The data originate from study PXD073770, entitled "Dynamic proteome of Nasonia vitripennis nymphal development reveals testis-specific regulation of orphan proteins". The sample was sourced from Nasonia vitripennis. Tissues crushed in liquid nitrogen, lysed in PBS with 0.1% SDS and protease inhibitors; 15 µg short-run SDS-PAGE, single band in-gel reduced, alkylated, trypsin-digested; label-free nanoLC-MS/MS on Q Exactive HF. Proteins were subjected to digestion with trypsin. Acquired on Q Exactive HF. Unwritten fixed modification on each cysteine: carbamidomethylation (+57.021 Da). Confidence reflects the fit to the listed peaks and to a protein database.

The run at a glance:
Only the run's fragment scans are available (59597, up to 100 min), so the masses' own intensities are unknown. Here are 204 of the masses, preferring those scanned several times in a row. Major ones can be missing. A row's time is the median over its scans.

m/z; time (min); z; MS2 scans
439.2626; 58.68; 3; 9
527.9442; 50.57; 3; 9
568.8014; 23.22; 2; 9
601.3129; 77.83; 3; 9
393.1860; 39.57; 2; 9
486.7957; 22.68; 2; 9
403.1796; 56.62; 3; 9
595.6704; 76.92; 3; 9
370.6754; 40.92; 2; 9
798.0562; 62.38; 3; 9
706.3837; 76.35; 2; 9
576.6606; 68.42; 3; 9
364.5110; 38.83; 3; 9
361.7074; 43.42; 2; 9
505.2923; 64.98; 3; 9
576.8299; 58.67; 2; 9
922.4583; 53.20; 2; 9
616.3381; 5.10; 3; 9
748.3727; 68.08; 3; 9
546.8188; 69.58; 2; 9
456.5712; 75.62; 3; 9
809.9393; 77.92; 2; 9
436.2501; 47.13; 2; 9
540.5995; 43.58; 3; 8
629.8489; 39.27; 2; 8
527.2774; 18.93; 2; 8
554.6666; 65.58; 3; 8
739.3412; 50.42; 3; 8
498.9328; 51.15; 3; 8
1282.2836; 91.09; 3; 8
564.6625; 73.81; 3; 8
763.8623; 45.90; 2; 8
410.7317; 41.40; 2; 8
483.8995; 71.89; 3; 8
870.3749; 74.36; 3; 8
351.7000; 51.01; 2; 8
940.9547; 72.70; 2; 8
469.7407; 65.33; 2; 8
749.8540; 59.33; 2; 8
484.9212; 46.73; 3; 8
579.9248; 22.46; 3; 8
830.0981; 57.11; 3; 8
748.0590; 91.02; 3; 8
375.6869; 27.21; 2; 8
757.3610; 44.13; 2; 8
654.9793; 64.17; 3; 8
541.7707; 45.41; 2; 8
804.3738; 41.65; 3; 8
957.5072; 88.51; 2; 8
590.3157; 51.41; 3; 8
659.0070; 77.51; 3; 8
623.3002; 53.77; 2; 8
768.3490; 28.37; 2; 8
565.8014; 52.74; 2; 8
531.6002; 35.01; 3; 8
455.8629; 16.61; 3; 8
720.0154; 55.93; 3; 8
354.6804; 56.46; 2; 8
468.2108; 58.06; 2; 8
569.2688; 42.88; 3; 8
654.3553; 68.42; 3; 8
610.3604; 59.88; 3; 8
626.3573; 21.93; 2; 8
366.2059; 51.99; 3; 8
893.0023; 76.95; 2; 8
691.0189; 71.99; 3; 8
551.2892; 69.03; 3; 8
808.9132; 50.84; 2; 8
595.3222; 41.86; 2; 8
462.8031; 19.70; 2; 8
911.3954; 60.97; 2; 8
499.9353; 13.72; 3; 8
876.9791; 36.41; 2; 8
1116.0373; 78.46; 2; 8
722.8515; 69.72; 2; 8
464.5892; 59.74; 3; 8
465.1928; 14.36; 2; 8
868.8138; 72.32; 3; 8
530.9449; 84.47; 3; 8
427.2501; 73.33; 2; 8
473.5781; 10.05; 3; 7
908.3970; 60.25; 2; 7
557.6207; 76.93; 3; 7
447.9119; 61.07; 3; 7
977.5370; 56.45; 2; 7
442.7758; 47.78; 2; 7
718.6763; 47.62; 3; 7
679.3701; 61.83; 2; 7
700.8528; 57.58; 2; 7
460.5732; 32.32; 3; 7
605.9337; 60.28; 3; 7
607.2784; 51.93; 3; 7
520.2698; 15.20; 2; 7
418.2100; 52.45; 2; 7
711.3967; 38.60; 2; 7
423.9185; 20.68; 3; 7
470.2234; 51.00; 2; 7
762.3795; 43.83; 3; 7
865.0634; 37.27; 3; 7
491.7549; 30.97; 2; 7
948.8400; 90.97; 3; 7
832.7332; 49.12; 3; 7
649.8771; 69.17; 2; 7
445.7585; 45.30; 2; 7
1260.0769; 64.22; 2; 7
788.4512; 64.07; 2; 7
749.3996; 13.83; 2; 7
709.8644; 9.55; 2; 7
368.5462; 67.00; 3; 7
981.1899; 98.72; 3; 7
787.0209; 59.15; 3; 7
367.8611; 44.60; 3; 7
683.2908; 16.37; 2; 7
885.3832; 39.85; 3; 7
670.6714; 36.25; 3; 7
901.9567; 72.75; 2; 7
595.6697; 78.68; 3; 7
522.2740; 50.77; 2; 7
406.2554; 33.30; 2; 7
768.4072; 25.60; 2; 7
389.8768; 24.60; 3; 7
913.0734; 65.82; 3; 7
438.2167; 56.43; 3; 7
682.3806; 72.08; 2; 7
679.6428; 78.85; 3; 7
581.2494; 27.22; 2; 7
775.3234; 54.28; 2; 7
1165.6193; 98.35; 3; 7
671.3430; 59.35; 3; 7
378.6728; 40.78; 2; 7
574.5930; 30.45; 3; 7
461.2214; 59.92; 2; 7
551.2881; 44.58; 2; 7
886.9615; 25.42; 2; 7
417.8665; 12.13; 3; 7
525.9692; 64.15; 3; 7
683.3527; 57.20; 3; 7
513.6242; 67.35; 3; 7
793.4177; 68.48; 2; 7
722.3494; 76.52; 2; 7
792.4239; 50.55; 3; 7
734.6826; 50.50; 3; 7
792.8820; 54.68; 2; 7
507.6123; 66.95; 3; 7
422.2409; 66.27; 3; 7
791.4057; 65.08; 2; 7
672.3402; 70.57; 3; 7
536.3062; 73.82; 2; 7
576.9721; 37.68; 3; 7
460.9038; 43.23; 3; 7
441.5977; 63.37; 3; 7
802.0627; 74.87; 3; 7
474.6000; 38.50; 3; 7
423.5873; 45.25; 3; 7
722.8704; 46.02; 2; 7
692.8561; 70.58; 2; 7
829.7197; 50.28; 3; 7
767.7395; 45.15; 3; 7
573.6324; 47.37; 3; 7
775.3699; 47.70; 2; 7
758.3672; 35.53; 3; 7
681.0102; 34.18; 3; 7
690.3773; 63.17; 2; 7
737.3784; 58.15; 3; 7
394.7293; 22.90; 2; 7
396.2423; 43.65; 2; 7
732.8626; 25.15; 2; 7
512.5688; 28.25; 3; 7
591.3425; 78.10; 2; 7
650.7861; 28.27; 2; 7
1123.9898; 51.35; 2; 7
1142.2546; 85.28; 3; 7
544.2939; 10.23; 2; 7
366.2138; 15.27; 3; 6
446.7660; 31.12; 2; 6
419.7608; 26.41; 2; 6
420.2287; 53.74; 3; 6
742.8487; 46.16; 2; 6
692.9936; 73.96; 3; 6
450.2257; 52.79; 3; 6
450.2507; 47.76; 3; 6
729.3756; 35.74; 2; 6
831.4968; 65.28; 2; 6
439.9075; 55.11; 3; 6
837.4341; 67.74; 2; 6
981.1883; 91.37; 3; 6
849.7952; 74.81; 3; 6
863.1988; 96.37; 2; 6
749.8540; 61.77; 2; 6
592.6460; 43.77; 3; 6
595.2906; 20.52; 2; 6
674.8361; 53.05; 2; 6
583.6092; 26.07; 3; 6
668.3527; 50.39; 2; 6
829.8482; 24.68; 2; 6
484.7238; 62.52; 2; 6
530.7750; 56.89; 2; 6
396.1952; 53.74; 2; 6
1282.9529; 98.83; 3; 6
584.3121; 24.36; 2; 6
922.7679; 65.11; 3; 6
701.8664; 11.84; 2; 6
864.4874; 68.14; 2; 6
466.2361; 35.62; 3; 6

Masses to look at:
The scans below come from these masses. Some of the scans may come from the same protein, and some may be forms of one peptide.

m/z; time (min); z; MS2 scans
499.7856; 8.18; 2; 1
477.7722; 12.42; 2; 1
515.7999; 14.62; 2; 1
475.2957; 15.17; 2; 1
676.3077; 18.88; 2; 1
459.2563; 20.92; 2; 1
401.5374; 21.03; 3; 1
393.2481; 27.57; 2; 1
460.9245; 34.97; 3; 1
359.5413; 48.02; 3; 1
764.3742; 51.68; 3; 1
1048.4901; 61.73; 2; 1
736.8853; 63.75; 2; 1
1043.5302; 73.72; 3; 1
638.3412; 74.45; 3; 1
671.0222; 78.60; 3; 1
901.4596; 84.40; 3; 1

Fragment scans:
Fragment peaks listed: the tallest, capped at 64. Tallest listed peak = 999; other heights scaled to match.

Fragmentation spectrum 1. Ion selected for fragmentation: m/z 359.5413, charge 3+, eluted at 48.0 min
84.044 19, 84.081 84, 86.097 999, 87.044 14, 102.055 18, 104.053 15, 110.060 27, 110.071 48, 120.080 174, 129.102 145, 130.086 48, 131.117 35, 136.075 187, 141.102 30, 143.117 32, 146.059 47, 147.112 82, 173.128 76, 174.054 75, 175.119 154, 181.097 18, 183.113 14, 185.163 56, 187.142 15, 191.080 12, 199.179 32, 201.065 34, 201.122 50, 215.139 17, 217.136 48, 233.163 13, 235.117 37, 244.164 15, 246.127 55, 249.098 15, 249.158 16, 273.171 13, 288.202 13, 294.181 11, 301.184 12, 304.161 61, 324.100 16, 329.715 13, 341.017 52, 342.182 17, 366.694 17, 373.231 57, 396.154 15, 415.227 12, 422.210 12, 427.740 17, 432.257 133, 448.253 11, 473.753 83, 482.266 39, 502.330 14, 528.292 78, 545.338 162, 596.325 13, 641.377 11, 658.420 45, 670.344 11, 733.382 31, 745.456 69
Ranked matches: unknown

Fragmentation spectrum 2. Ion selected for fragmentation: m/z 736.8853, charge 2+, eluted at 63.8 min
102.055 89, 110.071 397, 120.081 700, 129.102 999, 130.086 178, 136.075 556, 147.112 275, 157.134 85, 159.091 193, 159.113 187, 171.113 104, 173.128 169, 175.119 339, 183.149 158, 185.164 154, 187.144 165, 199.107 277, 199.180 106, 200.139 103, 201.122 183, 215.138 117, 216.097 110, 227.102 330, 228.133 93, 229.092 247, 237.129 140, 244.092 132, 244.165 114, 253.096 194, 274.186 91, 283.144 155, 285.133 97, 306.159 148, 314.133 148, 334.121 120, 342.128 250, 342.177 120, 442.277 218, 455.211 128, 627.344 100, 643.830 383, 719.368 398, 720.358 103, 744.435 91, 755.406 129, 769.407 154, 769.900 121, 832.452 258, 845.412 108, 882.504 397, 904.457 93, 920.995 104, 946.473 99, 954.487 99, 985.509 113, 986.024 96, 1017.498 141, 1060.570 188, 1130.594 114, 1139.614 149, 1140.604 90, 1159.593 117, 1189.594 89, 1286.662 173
Ranked matches:
#1 SVPEDLLSQESIR [confident]
Source protein: Pre-mRNA-processing factor 19 (A0A7M7Q106)
Matched peaks:
102.055 89 (immonium E), 110.071 397 (n/a), 120.081 700 (n/a), 129.102 999 (n/a), 130.086 178 (n/a), 136.075 556 (n/a), 147.112 275 (n/a), 157.134 85 (n/a), 159.091 193 (n/a), 159.113 187 (a2), 171.113 104 (n/a), 173.128 169 (n/a), 175.119 339 (y1), 183.149 158 (n/a), 185.164 154 (n/a), 187.144 165 (n/a), 199.107 277 (n/a), 199.180 106 (n/a), 200.139 103 (n/a), 201.122 183 (n/a), 215.138 117 (n/a), 216.097 110 (n/a), 227.102 330 (n/a), 228.133 93 (n/a), 229.092 247 (n/a), 237.129 140 (n/a), 244.092 132 (n/a), 244.165 114 (n/a), 253.096 194 (n/a), 274.186 91 (n/a), 283.144 155 (n/a), 285.133 97 (n/a), 306.159 148 (n/a), 314.133 148 (n/a), 334.121 120 (n/a), 342.128 250 (n/a), 342.177 120 (n/a), 442.277 218 (n/a), 455.211 128 (n/a), 627.344 100 (n/a), 643.830 383 (y11²⁺), 719.368 398 (y6), 720.358 103 (n/a), 744.435 91 (n/a), 755.406 129 (n/a), 769.407 154 (n/a), 769.900 121 (n/a), 832.452 258 (y7), 845.412 108 (n/a), 882.504 397 (n/a), 904.457 93 (n/a), 920.995 104 (n/a), 946.473 99 (n/a), 954.487 99 (n/a), 985.509 113 (n/a), 986.024 96 (n/a), 1017.498 141 (n/a), 1060.570 188 (y9), 1130.594 114 (n/a), 1139.614 149 (n/a), 1140.604 90 (n/a), 1159.593 117 (n/a), 1189.594 89 (y10), 1286.662 173 (y11)

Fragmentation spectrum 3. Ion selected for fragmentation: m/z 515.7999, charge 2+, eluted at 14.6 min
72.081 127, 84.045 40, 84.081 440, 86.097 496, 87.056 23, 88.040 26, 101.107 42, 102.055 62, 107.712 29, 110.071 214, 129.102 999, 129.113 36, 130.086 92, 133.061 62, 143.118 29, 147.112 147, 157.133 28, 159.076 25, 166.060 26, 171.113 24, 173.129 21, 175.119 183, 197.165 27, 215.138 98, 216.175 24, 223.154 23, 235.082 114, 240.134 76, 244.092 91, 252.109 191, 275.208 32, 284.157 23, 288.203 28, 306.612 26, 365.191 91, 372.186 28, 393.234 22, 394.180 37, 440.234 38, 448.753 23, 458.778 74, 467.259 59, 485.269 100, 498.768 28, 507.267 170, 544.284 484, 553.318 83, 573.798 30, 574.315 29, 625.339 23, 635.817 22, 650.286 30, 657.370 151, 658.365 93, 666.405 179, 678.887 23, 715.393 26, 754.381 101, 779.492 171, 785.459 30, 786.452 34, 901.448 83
Ranked matches:
#1 NHLLLHQR [confident]
Source protein: C2H2-type domain-containing protein (A0A7M7M695)
Matched peaks:
72.081 127 (n/a), 84.045 40 (immonium Q-NH3), 84.081 440 (n/a), 86.097 496 (immonium L/I), 87.056 23 (a1), 88.040 26 (n/a), 101.107 42 (n/a), 102.055 62 (n/a), 107.712 29 (n/a), 110.071 214 (immonium H), 129.102 999 (n/a), 129.113 36 (immonium R), 130.086 92 (n/a), 133.061 62 (n/a), 143.118 29 (n/a), 147.112 147 (n/a), 157.133 28 (n/a), 159.076 25 (n/a), 166.060 26 (n/a), 171.113 24 (n/a), 173.129 21 (n/a), 175.119 183 (y1), 197.165 27 (n/a), 215.138 98 (n/a), 216.175 24 (n/a), 223.154 23 (n/a), 235.082 114 (b2-NH3), 240.134 76 (n/a), 244.092 91 (n/a), 252.109 191 (b2), 275.208 32 (n/a), 284.157 23 (n/a), 288.203 28 (n/a), 306.612 26 (n/a), 365.191 91 (b3), 372.186 28 (n/a), 393.234 22 (n/a), 394.180 37 (n/a), 440.234 38 (y3), 448.753 23 (n/a), 458.778 74 (y7²⁺), 467.259 59 (n/a), 485.269 100 (n/a), 498.768 28 (n/a), 507.267 170 (n/a), 544.284 484 (n/a), 553.318 83 (y4), 573.798 30 (n/a), 574.315 29 (n/a), 625.339 23 (n/a), 635.817 22 (n/a), 650.286 30 (n/a), 657.370 151 (n/a), 658.365 93 (n/a), 666.405 179 (y5), 678.887 23 (n/a), 715.393 26 (n/a), 754.381 101 (n/a), 779.492 171 (y6), 785.459 30 (n/a), 786.452 34 (n/a), 901.448 83 (n/a)
Probable co-eluting peptide: DQKLPSANR (2+), giving b2 244.09, b3 372.19, b4 485.27, y5 544.28, y6 657.37, y7 785.46

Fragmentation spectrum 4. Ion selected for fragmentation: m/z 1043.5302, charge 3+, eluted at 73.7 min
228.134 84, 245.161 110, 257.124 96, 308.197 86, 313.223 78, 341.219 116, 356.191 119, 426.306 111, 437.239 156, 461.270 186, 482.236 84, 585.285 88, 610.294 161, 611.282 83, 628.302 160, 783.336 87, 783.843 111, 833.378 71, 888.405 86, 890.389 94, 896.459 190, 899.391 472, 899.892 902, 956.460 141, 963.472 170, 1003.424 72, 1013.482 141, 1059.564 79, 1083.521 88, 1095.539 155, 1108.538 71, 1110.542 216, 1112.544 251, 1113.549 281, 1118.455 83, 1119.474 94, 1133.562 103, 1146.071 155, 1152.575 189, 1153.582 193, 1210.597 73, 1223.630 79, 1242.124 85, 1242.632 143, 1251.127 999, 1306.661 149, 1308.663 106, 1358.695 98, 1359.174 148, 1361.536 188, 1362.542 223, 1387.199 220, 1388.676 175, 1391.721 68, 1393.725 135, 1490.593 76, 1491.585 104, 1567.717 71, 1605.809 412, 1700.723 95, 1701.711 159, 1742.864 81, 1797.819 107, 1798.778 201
Ranked matches:
#1 VAGQGSQPLTTAQFHPDGLIFGTGTADSQVK [fairly confident]
Source protein: Pre-mRNA-processing factor 19 (A0A7M7Q106)
Matched peaks:
228.134 84 (b3), 245.161 110 (n/a), 257.124 96 (internal AGQ), 308.197 86 (n/a), 313.223 78 (n/a), 341.219 116 (n/a), 356.191 119 (b4), 426.306 111 (n/a), 437.239 156 (n/a), 461.270 186 (y4), 482.236 84 (y10²⁺), 585.285 88 (n/a), 610.294 161 (b7-H2O), 611.282 83 (b7-NH3), 628.302 160 (b7), 783.336 87 (n/a), 783.843 111 (n/a), 833.378 71 (n/a), 888.405 86 (b18-NH3²⁺), 890.389 94 (n/a), 896.459 190 (n/a), 899.391 472 (n/a), 899.892 902 (n/a), 956.460 141 (n/a), 963.472 170 (y10), 1003.424 72 (n/a), 1013.482 141 (n/a), 1059.564 79 (n/a), 1083.521 88 (n/a), 1095.539 155 (y21²⁺), 1108.538 71 (n/a), 1110.542 216 (y11), 1112.544 251 (n/a), 1113.549 281 (n/a), 1118.455 83 (n/a), 1119.474 94 (n/a), 1133.562 103 (n/a), 1146.071 155 (y22²⁺), 1152.575 189 (n/a), 1153.582 193 (b23-H2O²⁺), 1210.597 73 (n/a), 1223.630 79 (y12), 1242.124 85 (y24-H2O²⁺), 1242.632 143 (y24-NH3²⁺), 1251.127 999 (y24²⁺), 1306.661 149 (y25-NH3²⁺), 1308.663 106 (n/a), 1358.695 98 (y26²⁺), 1359.174 148 (n/a), 1361.536 188 (n/a), 1362.542 223 (n/a), 1387.199 220 (y27²⁺), 1388.676 175 (n/a), 1391.721 68 (n/a), 1393.725 135 (y14), 1490.593 76 (n/a), 1491.585 104 (n/a), 1567.717 71 (n/a), 1605.809 412 (y16), 1700.723 95 (n/a), 1701.711 159 (n/a), 1742.864 81 (y17), 1797.819 107 (n/a), 1798.778 201 (n/a)

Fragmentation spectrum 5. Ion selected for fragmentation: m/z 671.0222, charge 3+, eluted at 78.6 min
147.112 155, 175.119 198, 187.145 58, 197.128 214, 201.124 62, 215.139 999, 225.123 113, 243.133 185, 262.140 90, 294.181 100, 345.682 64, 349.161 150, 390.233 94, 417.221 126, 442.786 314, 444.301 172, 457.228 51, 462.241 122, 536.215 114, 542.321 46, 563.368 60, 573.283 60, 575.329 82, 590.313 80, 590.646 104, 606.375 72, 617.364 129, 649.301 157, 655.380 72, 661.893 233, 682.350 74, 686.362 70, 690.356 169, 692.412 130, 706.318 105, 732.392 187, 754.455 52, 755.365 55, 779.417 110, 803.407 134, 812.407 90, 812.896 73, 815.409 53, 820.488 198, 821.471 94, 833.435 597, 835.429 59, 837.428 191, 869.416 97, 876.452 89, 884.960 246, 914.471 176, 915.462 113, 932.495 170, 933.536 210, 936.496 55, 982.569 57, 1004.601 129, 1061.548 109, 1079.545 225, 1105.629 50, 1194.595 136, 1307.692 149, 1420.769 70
Ranked matches:
#1 EIPNHILDFVTDNLKDK [confident]
Source protein: Alcohol dehydrogenase (A0A7M7GBW1)
Matched peaks:
147.112 155 (y1), 175.119 198 (n/a), 187.145 58 (n/a), 197.128 214 (n/a), 201.124 62 (internal VT), 215.139 999 (a2), 225.123 113 (b2-H2O), 243.133 185 (b2), 262.140 90 (y2), 294.181 100 (n/a), 345.682 64 (n/a), 349.161 150 (internal PNH), 390.233 94 (y3), 417.221 126 (y7²⁺), 442.786 314 (n/a), 444.301 172 (n/a), 457.228 51 (n/a), 462.241 122 (n/a), 536.215 114 (n/a), 542.321 46 (n/a), 563.368 60 (n/a), 573.283 60 (b5-H2O), 575.329 82 (internal PNHIL), 590.313 80 (y15³⁺), 590.646 104 (y15³⁺ 13C), 606.375 72 (n/a), 617.364 129 (y5), 649.301 157 (n/a), 655.380 72 (n/a), 661.893 233 (n/a), 682.350 74 (n/a), 686.362 70 (b6-H2O), 690.356 169 (internal PNHILD), 692.412 130 (n/a), 706.318 105 (n/a), 732.392 187 (y6), 754.455 52 (n/a), 755.365 55 (n/a), 779.417 110 (y13²⁺), 803.407 134 (n/a), 812.407 90 (n/a), 812.896 73 (n/a), 815.409 53 (n/a), 820.488 198 (n/a), 821.471 94 (n/a), 833.435 597 (y7), 835.429 59 (n/a), 837.428 191 (n/a), 869.416 97 (n/a), 876.452 89 (y15-NH3²⁺), 884.960 246 (y15²⁺), 914.471 176 (b8-H2O), 915.462 113 (b8-NH3), 932.495 170 (b8), 933.536 210 (n/a), 936.496 55 (n/a), 982.569 57 (n/a), 1004.601 129 (n/a), 1061.548 109 (b9-H2O), 1079.545 225 (b9), 1105.629 50 (n/a), 1194.595 136 (y10), 1307.692 149 (y11), 1420.769 70 (y12)

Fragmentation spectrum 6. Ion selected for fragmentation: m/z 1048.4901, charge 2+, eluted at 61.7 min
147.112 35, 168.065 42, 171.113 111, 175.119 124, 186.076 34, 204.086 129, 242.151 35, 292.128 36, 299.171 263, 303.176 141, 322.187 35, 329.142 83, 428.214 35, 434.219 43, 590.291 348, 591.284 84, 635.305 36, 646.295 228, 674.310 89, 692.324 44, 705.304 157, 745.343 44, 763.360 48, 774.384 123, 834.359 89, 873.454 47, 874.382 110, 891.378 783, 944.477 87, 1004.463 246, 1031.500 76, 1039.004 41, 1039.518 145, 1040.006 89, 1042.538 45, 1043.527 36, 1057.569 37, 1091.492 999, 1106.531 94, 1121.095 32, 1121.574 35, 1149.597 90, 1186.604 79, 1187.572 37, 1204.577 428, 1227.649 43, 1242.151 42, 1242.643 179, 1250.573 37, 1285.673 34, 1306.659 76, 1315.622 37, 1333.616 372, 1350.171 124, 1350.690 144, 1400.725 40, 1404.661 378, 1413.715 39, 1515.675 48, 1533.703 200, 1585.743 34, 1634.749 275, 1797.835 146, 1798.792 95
Ranked matches:
#1 GLQYTEAEISIGEDGTEQR [confident]
Source protein: F-box-like/WD repeat-containing protein TBL1XR1 (100113703, A0A7M7GEI2)
Matched peaks:
147.112 35 (n/a), 168.065 42 (n/a), 171.113 111 (b2), 175.119 124 (y1), 186.076 34 (n/a), 204.086 129 (n/a), 242.151 35 (internal LQ), 292.128 36 (internal QY), 299.171 263 (b3), 303.176 141 (y2), 322.187 35 (n/a), 329.142 83 (n/a), 428.214 35 (n/a), 434.219 43 (n/a), 590.291 348 (y5), 591.284 84 (n/a), 635.305 36 (n/a), 646.295 228 (n/a), 674.310 89 (b6-H2O), 692.324 44 (b6), 705.304 157 (n/a), 745.343 44 (b7-H2O), 763.360 48 (b7), 774.384 123 (n/a), 834.359 89 (y7), 873.454 47 (n/a), 874.382 110 (n/a), 891.378 783 (y8), 944.477 87 (n/a), 1004.463 246 (y9), 1031.500 76 (n/a), 1039.004 41 (n/a), 1039.518 145 (n/a), 1040.006 89 (n/a), 1042.538 45 (n/a), 1043.527 36 (n/a), 1057.569 37 (n/a), 1091.492 999 (y10), 1106.531 94 (n/a), 1121.095 32 (n/a), 1121.574 35 (n/a), 1149.597 90 (n/a), 1186.604 79 (n/a), 1187.572 37 (n/a), 1204.577 428 (y11), 1227.649 43 (n/a), 1242.151 42 (n/a), 1242.643 179 (n/a), 1250.573 37 (n/a), 1285.673 34 (n/a), 1306.659 76 (n/a), 1315.622 37 (y12-H2O), 1333.616 372 (y12), 1350.171 124 (n/a), 1350.690 144 (n/a), 1400.725 40 (n/a), 1404.661 378 (y13), 1413.715 39 (n/a), 1515.675 48 (y14-H2O), 1533.703 200 (y14), 1585.743 34 (n/a), 1634.749 275 (y15), 1797.835 146 (n/a), 1798.792 95 (n/a)
Probable co-eluting peptide: SASTVSEGQGEATLKLNADVELAVKPDCVR (3+), giving y3 434.22, y5 646.30, y7 873.45, y12 1400.73

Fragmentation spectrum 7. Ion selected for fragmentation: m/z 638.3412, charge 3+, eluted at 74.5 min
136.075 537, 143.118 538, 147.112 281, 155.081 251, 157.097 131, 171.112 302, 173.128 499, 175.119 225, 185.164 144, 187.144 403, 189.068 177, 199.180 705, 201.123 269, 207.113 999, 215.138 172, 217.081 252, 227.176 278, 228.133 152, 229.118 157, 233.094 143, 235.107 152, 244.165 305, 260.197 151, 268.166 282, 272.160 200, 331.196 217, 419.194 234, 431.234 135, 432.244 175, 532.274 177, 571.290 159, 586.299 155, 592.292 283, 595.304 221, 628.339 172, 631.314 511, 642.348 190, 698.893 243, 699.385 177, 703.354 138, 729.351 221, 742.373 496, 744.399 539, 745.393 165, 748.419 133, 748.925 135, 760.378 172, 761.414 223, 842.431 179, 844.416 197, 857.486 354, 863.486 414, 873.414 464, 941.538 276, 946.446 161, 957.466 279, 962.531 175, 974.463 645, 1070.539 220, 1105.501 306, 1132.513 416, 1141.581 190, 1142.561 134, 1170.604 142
Ranked matches: unidentified
Some peaks fit a peptide that may have been co-isolated: GLMTMFYTSPK (2+), giving y1 147.11, b2 171.11, y2 244.17, y3 331.20, y4 432.24, y5 595.30, y6 742.37, y7 873.41, y8 974.46, y9 1105.50

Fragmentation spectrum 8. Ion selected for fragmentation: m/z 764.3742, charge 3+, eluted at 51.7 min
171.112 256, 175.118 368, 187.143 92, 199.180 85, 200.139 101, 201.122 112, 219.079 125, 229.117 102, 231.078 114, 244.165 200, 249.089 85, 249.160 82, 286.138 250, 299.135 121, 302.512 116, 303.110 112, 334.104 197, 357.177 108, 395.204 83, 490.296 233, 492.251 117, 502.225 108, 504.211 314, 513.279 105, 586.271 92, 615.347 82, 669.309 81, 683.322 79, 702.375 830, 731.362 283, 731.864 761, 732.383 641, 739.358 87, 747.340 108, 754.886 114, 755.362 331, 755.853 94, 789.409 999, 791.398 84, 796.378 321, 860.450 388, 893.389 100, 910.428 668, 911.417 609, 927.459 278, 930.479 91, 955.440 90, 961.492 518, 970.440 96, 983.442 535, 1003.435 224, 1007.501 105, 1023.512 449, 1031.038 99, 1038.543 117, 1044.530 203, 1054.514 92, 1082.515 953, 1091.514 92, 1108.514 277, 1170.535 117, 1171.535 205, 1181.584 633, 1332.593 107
Ranked matches:
#1 VIYHPEEDVVM[Oxidation]TASPDTTIR via the M+2 peak [confident]
Source protein: Pre-mRNA-processing factor 19 (A0A7M7Q106)
Matched peaks:
171.112 256 (n/a), 175.118 368 (y1), 187.143 92 (n/a), 199.180 85 (n/a), 200.139 101 (n/a), 201.122 112 (n/a), 219.079 125 (n/a), 229.117 102 (n/a), 231.078 114 (n/a), 244.165 200 (n/a), 249.089 85 (n/a), 249.160 82 (n/a), 286.138 250 (n/a), 299.135 121 (n/a), 302.512 116 (n/a), 303.110 112 (n/a), 334.104 197 (n/a), 357.177 108 (internal TASP), 395.204 83 (y7²⁺), 490.296 233 (y4), 492.251 117 (n/a), 502.225 108 (n/a), 504.211 314 (n/a), 513.279 105 (b4), 586.271 92 (n/a), 615.347 82 (n/a), 669.309 81 (internal PEEDVV), 683.322 79 (n/a), 702.375 830 (y6), 731.362 283 (n/a), 731.864 761 (n/a), 732.383 641 (n/a), 739.358 87 (n/a), 747.340 108 (n/a), 754.886 114 (n/a), 755.362 331 (n/a), 755.853 94 (n/a), 789.409 999 (y7), 791.398 84 (n/a), 796.378 321 (n/a), 860.450 388 (y8), 893.389 100 (n/a), 910.428 668 (n/a), 911.417 609 (n/a), 927.459 278 (n/a), 930.479 91 (n/a), 955.440 90 (n/a), 961.492 518 (y9), 970.440 96 (n/a), 983.442 535 (b8), 1003.435 224 (n/a), 1007.501 105 (n/a), 1023.512 449 (n/a), 1031.038 99 (n/a), 1038.543 117 (n/a), 1044.530 203 (y10-CH4SO), 1054.514 92 (a9), 1082.515 953 (b9), 1091.514 92 (y10-NH3), 1108.514 277 (y10), 1170.535 117 (n/a), 1171.535 205 (n/a), 1181.584 633 (b10), 1332.593 107 (n/a)

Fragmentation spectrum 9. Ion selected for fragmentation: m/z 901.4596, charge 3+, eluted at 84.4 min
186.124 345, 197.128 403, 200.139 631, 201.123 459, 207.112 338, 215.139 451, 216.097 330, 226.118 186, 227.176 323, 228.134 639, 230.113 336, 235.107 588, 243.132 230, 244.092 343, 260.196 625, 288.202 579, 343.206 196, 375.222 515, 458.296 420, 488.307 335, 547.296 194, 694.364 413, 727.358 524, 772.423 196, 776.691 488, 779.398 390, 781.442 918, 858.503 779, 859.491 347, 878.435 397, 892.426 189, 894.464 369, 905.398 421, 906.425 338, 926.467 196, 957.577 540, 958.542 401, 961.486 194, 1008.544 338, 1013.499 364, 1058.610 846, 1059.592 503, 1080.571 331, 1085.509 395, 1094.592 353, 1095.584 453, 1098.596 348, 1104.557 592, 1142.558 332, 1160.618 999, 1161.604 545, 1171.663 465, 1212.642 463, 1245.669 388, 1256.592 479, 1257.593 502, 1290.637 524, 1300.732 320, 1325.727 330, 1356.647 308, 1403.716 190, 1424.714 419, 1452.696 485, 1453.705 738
Ranked matches:
#1 YLNENGVDPVN[Deamidated]GQELTVEQLIDIK via the M+1 peak [leaning]
Source protein: Pre-mRNA-processing factor 19 (A0A7M7Q106), if the peptide is right
Matched peaks:
186.124 345 (n/a), 197.128 403 (n/a), 200.139 631 (n/a), 201.123 459 (n/a), 207.112 338 (n/a), 215.139 451 (n/a), 216.097 330 (n/a), 226.118 186 (n/a), 227.176 323 (n/a), 228.134 639 (n/a), 230.113 336 (n/a), 235.107 588 (n/a), 243.132 230 (n/a), 244.092 343 (n/a), 260.196 625 (y2), 288.202 579 (n/a), 343.206 196 (n/a), 375.222 515 (y3), 458.296 420 (n/a), 488.307 335 (y4), 547.296 194 (n/a), 694.364 413 (n/a), 727.358 524 (n/a), 772.423 196 (n/a), 776.691 488 (n/a), 779.398 390 (n/a), 781.442 918 (n/a), 858.503 779 (n/a), 859.491 347 (n/a), 878.435 397 (n/a), 892.426 189 (n/a), 894.464 369 (n/a), 905.398 421 (b8), 906.425 338 (n/a), 926.467 196 (n/a), 957.577 540 (n/a), 958.542 401 (n/a), 961.486 194 (n/a), 1008.544 338 (n/a), 1013.499 364 (n/a), 1058.610 846 (y9), 1059.592 503 (n/a), 1080.571 331 (n/a), 1085.509 395 (n/a), 1094.592 353 (n/a), 1095.584 453 (n/a), 1098.596 348 (n/a), 1104.557 592 (n/a), 1142.558 332 (n/a), 1160.618 999 (n/a), 1161.604 545 (n/a), 1171.663 465 (n/a), 1212.642 463 (n/a), 1245.669 388 (n/a), 1256.592 479 (n/a), 1257.593 502 (n/a), 1290.637 524 (n/a), 1300.732 320 (y11), 1325.727 330 (n/a), 1356.647 308 (n/a), 1403.716 190 (n/a), 1424.714 419 (n/a), 1452.696 485 (n/a), 1453.705 738 (n/a)

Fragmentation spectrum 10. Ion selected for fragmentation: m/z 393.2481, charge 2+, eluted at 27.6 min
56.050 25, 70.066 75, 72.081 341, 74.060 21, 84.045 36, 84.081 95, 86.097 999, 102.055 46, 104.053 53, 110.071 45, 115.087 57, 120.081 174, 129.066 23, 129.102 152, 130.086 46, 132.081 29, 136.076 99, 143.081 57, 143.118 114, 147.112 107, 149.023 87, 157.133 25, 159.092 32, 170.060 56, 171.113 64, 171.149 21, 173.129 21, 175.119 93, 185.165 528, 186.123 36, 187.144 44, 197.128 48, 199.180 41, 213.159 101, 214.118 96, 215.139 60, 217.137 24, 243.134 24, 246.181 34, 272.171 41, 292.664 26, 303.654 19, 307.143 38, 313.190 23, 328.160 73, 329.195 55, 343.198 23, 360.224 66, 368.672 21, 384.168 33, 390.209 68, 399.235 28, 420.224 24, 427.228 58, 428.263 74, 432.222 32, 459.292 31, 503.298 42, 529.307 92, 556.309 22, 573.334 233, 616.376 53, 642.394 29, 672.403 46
Ranked matches:
#1 LVNVNVK [confident]
Source protein: Alcohol dehydrogenase (A0A7M7GBW1)
Matched peaks:
56.050 25 (n/a), 70.066 75 (n/a), 72.081 341 (immonium V), 74.060 21 (n/a), 84.045 36 (n/a), 84.081 95 (immonium K-NH3), 86.097 999 (immonium L/I), 102.055 46 (n/a), 104.053 53 (n/a), 110.071 45 (n/a), 115.087 57 (n/a), 120.081 174 (n/a), 129.066 23 (n/a), 129.102 152 (y1-H2O), 130.086 46 (y1-NH3), 132.081 29 (n/a), 136.076 99 (n/a), 143.081 57 (n/a), 143.118 114 (n/a), 147.112 107 (y1), 149.023 87 (n/a), 157.133 25 (n/a), 159.092 32 (n/a), 170.060 56 (n/a), 171.113 64 (n/a), 171.149 21 (n/a), 173.129 21 (n/a), 175.119 93 (n/a), 185.165 528 (a2), 186.123 36 (internal VN-CO), 187.144 44 (n/a), 197.128 48 (n/a), 199.180 41 (n/a), 213.159 101 (b2), 214.118 96 (internal VN), 215.139 60 (n/a), 217.137 24 (n/a), 243.134 24 (n/a), 246.181 34 (y2), 272.171 41 (n/a), 292.664 26 (n/a), 303.654 19 (n/a), 307.143 38 (n/a), 313.190 23 (n/a), 328.160 73 (internal NVN), 329.195 55 (n/a), 343.198 23 (y3-NH3), 360.224 66 (y3), 368.672 21 (n/a), 384.168 33 (n/a), 390.209 68 (n/a), 399.235 28 (n/a), 420.224 24 (n/a), 427.228 58 (internal VNVN), 428.263 74 (n/a), 432.222 32 (n/a), 459.292 31 (y4), 503.298 42 (n/a), 529.307 92 (n/a), 556.309 22 (y5-NH3), 573.334 233 (y5), 616.376 53 (n/a), 642.394 29 (n/a), 672.403 46 (y6)
Probable co-eluting peptide: AALTVGPR (2+), giving b2 143.08, y1 175.12, y2 272.17, y3 329.20, y4 428.26, y5 529.31, y6 642.39

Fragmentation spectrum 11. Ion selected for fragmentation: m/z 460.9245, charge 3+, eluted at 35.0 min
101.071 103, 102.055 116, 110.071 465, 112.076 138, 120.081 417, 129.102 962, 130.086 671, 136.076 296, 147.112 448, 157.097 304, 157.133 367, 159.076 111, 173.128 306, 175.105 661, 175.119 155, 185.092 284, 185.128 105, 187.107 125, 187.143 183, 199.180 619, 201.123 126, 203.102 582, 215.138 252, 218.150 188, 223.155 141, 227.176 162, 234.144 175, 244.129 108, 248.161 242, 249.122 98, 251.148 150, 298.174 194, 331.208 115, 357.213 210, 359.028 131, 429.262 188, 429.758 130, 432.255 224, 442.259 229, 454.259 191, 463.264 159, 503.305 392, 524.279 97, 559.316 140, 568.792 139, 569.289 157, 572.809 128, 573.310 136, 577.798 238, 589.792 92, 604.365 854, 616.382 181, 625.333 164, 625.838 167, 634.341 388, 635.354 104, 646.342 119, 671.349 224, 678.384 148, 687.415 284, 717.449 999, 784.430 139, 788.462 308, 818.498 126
Ranked matches:
#1 ILNDHTALATGVR [confident]
Source protein: Pre-mRNA-processing factor 19 (A0A7M7Q106)
Matched peaks:
101.071 103 (n/a), 102.055 116 (n/a), 110.071 465 (immonium H), 112.076 138 (n/a), 120.081 417 (n/a), 129.102 962 (n/a), 130.086 671 (n/a), 136.076 296 (n/a), 147.112 448 (n/a), 157.097 304 (n/a), 157.133 367 (n/a), 159.076 111 (n/a), 173.128 306 (n/a), 175.105 661 (n/a), 175.119 155 (y1), 185.092 284 (n/a), 185.128 105 (n/a), 187.107 125 (n/a), 187.143 183 (n/a), 199.180 619 (a2), 201.123 126 (n/a), 203.102 582 (n/a), 215.138 252 (n/a), 218.150 188 (n/a), 223.155 141 (n/a), 227.176 162 (b2), 234.144 175 (n/a), 244.129 108 (n/a), 248.161 242 (n/a), 249.122 98 (n/a), 251.148 150 (n/a), 298.174 194 (n/a), 331.208 115 (y3), 357.213 210 (internal TALA), 359.028 131 (n/a), 429.262 188 (n/a), 429.758 130 (n/a), 432.255 224 (y4), 442.259 229 (n/a), 454.259 191 (y9-H2O²⁺), 463.264 159 (y9²⁺), 503.305 392 (n/a), 524.279 97 (n/a), 559.316 140 (n/a), 568.792 139 (y11-H2O²⁺), 569.289 157 (y11-NH3²⁺), 572.809 128 (n/a), 573.310 136 (n/a), 577.798 238 (y11²⁺), 589.792 92 (n/a), 604.365 854 (n/a), 616.382 181 (y6), 625.333 164 (y12-H2O²⁺), 625.838 167 (y12-H2O²⁺ 13C), 634.341 388 (y12²⁺), 635.354 104 (n/a), 646.342 119 (n/a), 671.349 224 (n/a), 678.384 148 (n/a), 687.415 284 (y7), 717.449 999 (n/a), 784.430 139 (n/a), 788.462 308 (y8), 818.498 126 (n/a)

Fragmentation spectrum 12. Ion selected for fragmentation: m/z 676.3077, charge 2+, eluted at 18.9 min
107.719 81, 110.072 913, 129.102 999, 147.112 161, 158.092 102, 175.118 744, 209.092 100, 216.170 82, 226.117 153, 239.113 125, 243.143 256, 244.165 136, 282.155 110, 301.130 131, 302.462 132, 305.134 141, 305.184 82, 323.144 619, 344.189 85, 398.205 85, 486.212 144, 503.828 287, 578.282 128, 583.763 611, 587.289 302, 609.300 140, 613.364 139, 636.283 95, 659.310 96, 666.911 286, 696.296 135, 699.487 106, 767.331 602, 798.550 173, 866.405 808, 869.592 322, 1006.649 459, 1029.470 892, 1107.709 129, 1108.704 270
Ranked matches:
#1 NAHYVASTSMDR [confident]
Source protein: Pre-mRNA-processing factor 19 (A0A7M7Q106)
Matched peaks:
107.719 81 (n/a), 110.072 913 (immonium H), 129.102 999 (n/a), 147.112 161 (n/a), 158.092 102 (a2), 175.118 744 (y1), 209.092 100 (n/a), 216.170 82 (n/a), 226.117 153 (n/a), 239.113 125 (n/a), 243.143 256 (n/a), 244.165 136 (n/a), 282.155 110 (n/a), 301.130 131 (internal HY), 302.462 132 (n/a), 305.134 141 (b3-H2O), 305.184 82 (n/a), 323.144 619 (b3), 344.189 85 (n/a), 398.205 85 (n/a), 486.212 144 (b4), 503.828 287 (n/a), 578.282 128 (n/a), 583.763 611 (y10²⁺), 587.289 302 (n/a), 609.300 140 (n/a), 613.364 139 (n/a), 636.283 95 (n/a), 659.310 96 (n/a), 666.911 286 (n/a), 696.296 135 (y6), 699.487 106 (n/a), 767.331 602 (y7), 798.550 173 (n/a), 866.405 808 (y8), 869.592 322 (n/a), 1006.649 459 (n/a), 1029.470 892 (y9), 1107.709 129 (n/a), 1108.704 270 (n/a)
Probable co-eluting peptide: NKTHAVIVALKR (2+), giving b2 243.14, b3 344.19, y6 699.49, y7 798.55, y8 869.59, y9 1006.65

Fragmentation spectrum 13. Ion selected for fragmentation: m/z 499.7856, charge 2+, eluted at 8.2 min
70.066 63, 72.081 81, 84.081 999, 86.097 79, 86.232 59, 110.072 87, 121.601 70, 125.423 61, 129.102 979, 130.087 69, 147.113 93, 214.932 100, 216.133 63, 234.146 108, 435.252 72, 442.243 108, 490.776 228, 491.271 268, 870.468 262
Ranked matches:
#1 KSDLIAHSK [confident]
Source protein: C2H2-type domain-containing protein (A0A7M7M695)
Matched peaks:
70.066 63 (n/a), 72.081 81 (n/a), 84.081 999 (immonium K-NH3), 86.097 79 (immonium L/I), 86.232 59 (n/a), 110.072 87 (immonium H), 121.601 70 (n/a), 125.423 61 (n/a), 129.102 979 (y1-H2O), 130.087 69 (y1-NH3), 147.113 93 (y1), 214.932 100 (n/a), 216.133 63 (b2), 234.146 108 (y2), 435.252 72 (n/a), 442.243 108 (y4), 490.776 228 (p-H2O²⁺), 491.271 268 (p-NH3²⁺), 870.468 262 (y8)

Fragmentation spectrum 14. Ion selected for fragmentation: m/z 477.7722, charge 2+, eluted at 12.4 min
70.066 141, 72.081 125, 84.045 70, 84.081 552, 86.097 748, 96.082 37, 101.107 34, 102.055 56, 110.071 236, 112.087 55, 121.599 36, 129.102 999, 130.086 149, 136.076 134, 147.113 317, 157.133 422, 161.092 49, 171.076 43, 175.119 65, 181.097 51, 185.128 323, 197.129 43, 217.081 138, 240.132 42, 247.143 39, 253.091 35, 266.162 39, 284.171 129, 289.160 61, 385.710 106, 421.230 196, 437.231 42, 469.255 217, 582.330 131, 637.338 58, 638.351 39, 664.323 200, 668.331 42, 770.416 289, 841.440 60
Ranked matches:
#1 LASTLGQHK [confident]
Source protein: F-box-like/WD repeat-containing protein TBL1XR1 (100113703, A0A7M7GEI2)
Matched peaks:
70.066 141 (n/a), 72.081 125 (n/a), 84.045 70 (immonium Q-NH3), 84.081 552 (immonium K-NH3), 86.097 748 (immonium L/I), 96.082 37 (n/a), 101.107 34 (immonium K), 102.055 56 (n/a), 110.071 236 (immonium H), 112.087 55 (n/a), 121.599 36 (n/a), 129.102 999 (y1-H2O), 130.086 149 (y1-NH3), 136.076 134 (n/a), 147.113 317 (y1), 157.133 422 (a2), 161.092 49 (n/a), 171.076 43 (n/a), 175.119 65 (n/a), 181.097 51 (n/a), 185.128 323 (b2), 197.129 43 (n/a), 217.081 138 (n/a), 240.132 42 (n/a), 247.143 39 (n/a), 253.091 35 (n/a), 266.162 39 (y2-H2O), 284.171 129 (y2), 289.160 61 (n/a), 385.710 106 (y7²⁺), 421.230 196 (y8²⁺), 437.231 42 (n/a), 469.255 217 (y4), 582.330 131 (y5), 637.338 58 (n/a), 638.351 39 (n/a), 664.323 200 (n/a), 668.331 42 (n/a), 770.416 289 (y7), 841.440 60 (y8)

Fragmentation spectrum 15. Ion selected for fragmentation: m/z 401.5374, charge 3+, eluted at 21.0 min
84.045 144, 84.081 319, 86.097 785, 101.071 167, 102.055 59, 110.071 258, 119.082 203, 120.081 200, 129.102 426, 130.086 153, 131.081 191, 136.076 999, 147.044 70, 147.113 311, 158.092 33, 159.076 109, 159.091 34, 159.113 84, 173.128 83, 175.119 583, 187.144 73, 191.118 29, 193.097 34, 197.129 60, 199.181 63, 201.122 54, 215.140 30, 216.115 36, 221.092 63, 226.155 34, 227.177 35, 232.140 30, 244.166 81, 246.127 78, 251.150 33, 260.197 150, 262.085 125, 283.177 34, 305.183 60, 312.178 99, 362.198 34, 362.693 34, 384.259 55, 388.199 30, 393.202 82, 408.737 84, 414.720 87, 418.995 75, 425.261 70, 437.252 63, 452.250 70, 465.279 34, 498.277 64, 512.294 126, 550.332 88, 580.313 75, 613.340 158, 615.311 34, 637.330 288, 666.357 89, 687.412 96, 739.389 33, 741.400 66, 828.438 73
Ranked matches:
#1 TCLSQTSLHR [confident]
Source protein: E2 ubiquitin-conjugating enzyme (A0A7M7QGP9)
Matched peaks:
84.045 144 (immonium Q-NH3), 84.081 319 (n/a), 86.097 785 (immonium L/I), 101.071 167 (immonium Q), 102.055 59 (n/a), 110.071 258 (immonium H), 119.082 203 (n/a), 120.081 200 (n/a), 129.102 426 (n/a), 130.086 153 (n/a), 131.081 191 (n/a), 136.076 999 (n/a), 147.044 70 (n/a), 147.113 311 (n/a), 158.092 33 (y1-NH3), 159.076 109 (n/a), 159.091 34 (n/a), 159.113 84 (n/a), 173.128 83 (n/a), 175.119 583 (y1), 187.144 73 (n/a), 191.118 29 (n/a), 193.097 34 (n/a), 197.129 60 (n/a), 199.181 63 (n/a), 201.122 54 (n/a), 215.140 30 (n/a), 216.115 36 (n/a), 221.092 63 (n/a), 226.155 34 (n/a), 227.177 35 (n/a), 232.140 30 (n/a), 244.166 81 (n/a), 246.127 78 (n/a), 251.150 33 (n/a), 260.197 150 (n/a), 262.085 125 (b2), 283.177 34 (n/a), 305.183 60 (n/a), 312.178 99 (y2), 362.198 34 (y6-H2O²⁺), 362.693 34 (y6-NH3²⁺), 384.259 55 (n/a), 388.199 30 (n/a), 393.202 82 (n/a), 408.737 84 (n/a), 414.720 87 (y7²⁺), 418.995 75 (n/a), 425.261 70 (y3), 437.252 63 (n/a), 452.250 70 (n/a), 465.279 34 (n/a), 498.277 64 (n/a), 512.294 126 (y4), 550.332 88 (n/a), 580.313 75 (n/a), 613.340 158 (y5), 615.311 34 (n/a), 637.330 288 (n/a), 666.357 89 (n/a), 687.412 96 (n/a), 739.389 33 (n/a), 741.400 66 (y6), 828.438 73 (y7)

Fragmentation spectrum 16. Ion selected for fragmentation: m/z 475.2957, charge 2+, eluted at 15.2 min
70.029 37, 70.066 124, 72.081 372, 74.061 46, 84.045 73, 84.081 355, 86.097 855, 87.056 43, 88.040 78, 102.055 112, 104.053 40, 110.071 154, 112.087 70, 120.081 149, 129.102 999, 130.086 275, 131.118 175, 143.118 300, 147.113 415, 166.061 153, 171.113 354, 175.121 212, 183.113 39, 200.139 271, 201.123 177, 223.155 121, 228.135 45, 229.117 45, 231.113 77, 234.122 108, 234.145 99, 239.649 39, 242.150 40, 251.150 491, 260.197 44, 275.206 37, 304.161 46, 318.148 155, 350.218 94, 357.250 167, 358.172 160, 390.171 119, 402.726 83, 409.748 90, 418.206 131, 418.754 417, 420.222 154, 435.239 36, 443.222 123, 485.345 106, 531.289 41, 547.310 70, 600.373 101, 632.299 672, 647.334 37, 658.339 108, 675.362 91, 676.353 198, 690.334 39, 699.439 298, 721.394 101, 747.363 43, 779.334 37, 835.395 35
Ranked matches:
#1 LHVDKPIK [confident]
Source protein: F-box-like/WD repeat-containing protein TBL1XR1 (100113703, A0A7M7GEI2)
Matched peaks:
70.029 37 (n/a), 70.066 124 (immonium P), 72.081 372 (immonium V), 74.061 46 (n/a), 84.045 73 (n/a), 84.081 355 (immonium K-NH3), 86.097 855 (immonium L/I), 87.056 43 (n/a), 88.040 78 (immonium D), 102.055 112 (n/a), 104.053 40 (n/a), 110.071 154 (immonium H), 112.087 70 (n/a), 120.081 149 (n/a), 129.102 999 (y1-H2O), 130.086 275 (y1-NH3), 131.118 175 (n/a), 143.118 300 (n/a), 147.113 415 (y1), 166.061 153 (n/a), 171.113 354 (n/a), 175.121 212 (n/a), 183.113 39 (n/a), 200.139 271 (n/a), 201.123 177 (n/a), 223.155 121 (a2), 228.135 45 (n/a), 229.117 45 (n/a), 231.113 77 (n/a), 234.122 108 (n/a), 234.145 99 (n/a), 239.649 39 (n/a), 242.150 40 (n/a), 251.150 491 (b2), 260.197 44 (y2), 275.206 37 (n/a), 304.161 46 (n/a), 318.148 155 (n/a), 350.218 94 (b3), 357.250 167 (y3), 358.172 160 (n/a), 390.171 119 (n/a), 402.726 83 (n/a), 409.748 90 (y7-H2O²⁺), 418.206 131 (n/a), 418.754 417 (y7²⁺), 420.222 154 (n/a), 435.239 36 (n/a), 443.222 123 (n/a), 485.345 106 (y4), 531.289 41 (n/a), 547.310 70 (n/a), 600.373 101 (y5), 632.299 672 (n/a), 647.334 37 (n/a), 658.339 108 (n/a), 675.362 91 (n/a), 676.353 198 (n/a), 690.334 39 (n/a), 699.439 298 (y6), 721.394 101 (n/a), 747.363 43 (n/a), 779.334 37 (n/a), 835.395 35 (n/a)

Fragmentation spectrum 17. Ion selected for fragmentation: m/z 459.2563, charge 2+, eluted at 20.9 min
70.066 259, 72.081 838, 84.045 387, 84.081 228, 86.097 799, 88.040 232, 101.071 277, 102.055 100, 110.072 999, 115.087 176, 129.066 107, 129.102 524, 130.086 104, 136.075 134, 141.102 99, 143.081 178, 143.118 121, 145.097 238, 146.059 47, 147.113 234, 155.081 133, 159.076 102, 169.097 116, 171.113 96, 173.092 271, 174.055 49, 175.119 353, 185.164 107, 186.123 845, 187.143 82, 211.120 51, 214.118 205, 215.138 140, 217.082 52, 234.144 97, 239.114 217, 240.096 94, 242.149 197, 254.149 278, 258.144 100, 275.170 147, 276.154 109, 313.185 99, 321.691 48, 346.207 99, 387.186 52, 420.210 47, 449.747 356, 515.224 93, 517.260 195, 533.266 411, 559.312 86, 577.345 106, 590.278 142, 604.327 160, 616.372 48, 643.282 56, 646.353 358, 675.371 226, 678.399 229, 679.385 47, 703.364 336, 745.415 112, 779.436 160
Ranked matches:
#1 ATVLTQER [fairly confident]
Source protein: Pre-mRNA-processing factor 19 (A0A7M7Q106)
Matched peaks:
70.066 259 (n/a), 72.081 838 (immonium V), 84.045 387 (immonium E-H2O), 84.081 228 (n/a), 86.097 799 (immonium L/I), 88.040 232 (n/a), 101.071 277 (immonium Q), 102.055 100 (immonium E), 110.072 999 (n/a), 115.087 176 (n/a), 129.066 107 (n/a), 129.102 524 (n/a), 130.086 104 (n/a), 136.075 134 (n/a), 141.102 99 (n/a), 143.081 178 (n/a), 143.118 121 (n/a), 145.097 238 (a2), 146.059 47 (n/a), 147.113 234 (n/a), 155.081 133 (b2-H2O), 159.076 102 (n/a), 169.097 116 (n/a), 171.113 96 (n/a), 173.092 271 (b2), 174.055 49 (n/a), 175.119 353 (y1), 185.164 107 (n/a), 186.123 845 (n/a), 187.143 82 (n/a), 211.120 51 (n/a), 214.118 205 (n/a), 215.138 140 (n/a), 217.082 52 (n/a), 234.144 97 (n/a), 239.114 217 (n/a), 240.096 94 (n/a), 242.149 197 (n/a), 254.149 278 (b3-H2O), 258.144 100 (n/a), 275.170 147 (n/a), 276.154 109 (n/a), 313.185 99 (n/a), 321.691 48 (n/a), 346.207 99 (n/a), 387.186 52 (n/a), 420.210 47 (n/a), 449.747 356 (n/a), 515.224 93 (n/a), 517.260 195 (n/a), 533.266 411 (y4), 559.312 86 (n/a), 577.345 106 (n/a), 590.278 142 (n/a), 604.327 160 (n/a), 616.372 48 (n/a), 643.282 56 (n/a), 646.353 358 (y5), 675.371 226 (n/a), 678.399 229 (n/a), 679.385 47 (n/a), 703.364 336 (n/a), 745.415 112 (y6), 779.436 160 (n/a)

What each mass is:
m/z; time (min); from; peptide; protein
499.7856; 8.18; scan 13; KSDLIAHSK; C2H2-type domain-containing protein (A0A7M7M695)
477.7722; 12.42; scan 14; LASTLGQHK; F-box-like/WD repeat-containing protein TBL1XR1 (A0A7M7GEI2)
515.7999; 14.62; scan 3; NHLLLHQR; C2H2-type domain-containing protein (A0A7M7M695)
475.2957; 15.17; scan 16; LHVDKPIK; F-box-like/WD repeat-containing protein TBL1XR1 (A0A7M7GEI2)
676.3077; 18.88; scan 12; NAHYVASTSMDR; Pre-mRNA-processing factor 19 (A0A7M7Q106)
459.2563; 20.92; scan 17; ATVLTQER; Pre-mRNA-processing factor 19 (A0A7M7Q106)
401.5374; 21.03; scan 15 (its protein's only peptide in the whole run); TCLSQTSLHR; E2 ubiquitin-conjugating enzyme (A0A7M7QGP9) (rests on one peptide)
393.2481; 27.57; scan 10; LVNVNVK; Alcohol dehydrogenase (A0A7M7GBW1)
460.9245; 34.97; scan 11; ILNDHTALATGVR; Pre-mRNA-processing factor 19 (A0A7M7Q106)
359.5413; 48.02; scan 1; not assigned; -
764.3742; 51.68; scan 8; VIYHPEEDVVM[Oxidation]TASPDTTIR via the M+2 peak; Pre-mRNA-processing factor 19 (A0A7M7Q106)
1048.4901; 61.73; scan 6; GLQYTEAEISIGEDGTEQR; F-box-like/WD repeat-containing protein TBL1XR1 (A0A7M7GEI2)
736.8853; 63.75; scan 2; SVPEDLLSQESIR; Pre-mRNA-processing factor 19 (A0A7M7Q106)
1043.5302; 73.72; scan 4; VAGQGSQPLTTAQFHPDGLIFGTGTADSQVK; Pre-mRNA-processing factor 19 (A0A7M7Q106)
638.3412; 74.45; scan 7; not assigned; -
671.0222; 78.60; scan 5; EIPNHILDFVTDNLKDK; Alcohol dehydrogenase (A0A7M7GBW1)
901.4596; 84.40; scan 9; YLNENGVDPVN[Deamidated]GQELTVEQLIDIK via the M+1 peak (uncertain); Pre-mRNA-processing factor 19 (A0A7M7Q106), if the peptide is right

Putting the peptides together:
- Scans 2, 4, 8, 11, 12 and 17: 6 peptides of Pre-mRNA-processing factor 19 (A0A7M7Q106). These scans cover residues 179-186, 192-204, 269-288, 343-373, 468-480 and 484-495 of its 503 residues. Scan 9 may belong here too.
- Scans 3 and 13: 2 peptides of C2H2-type domain-containing protein (A0A7M7M695). These scans cover residues 438-446 and 594-601 of its 783 residues.
- Scans 5 and 10: 2 peptides of Alcohol dehydrogenase (A0A7M7GBW1). These scans cover residues 104-110 and 192-208 of its 264 residues.
- Scans 6, 14 and 16: 3 peptides of F-box-like/WD repeat-containing protein TBL1XR1 (100113703, A0A7M7GEI2). These scans cover residues 56-74, 253-261 and 331-338 of its 510 residues.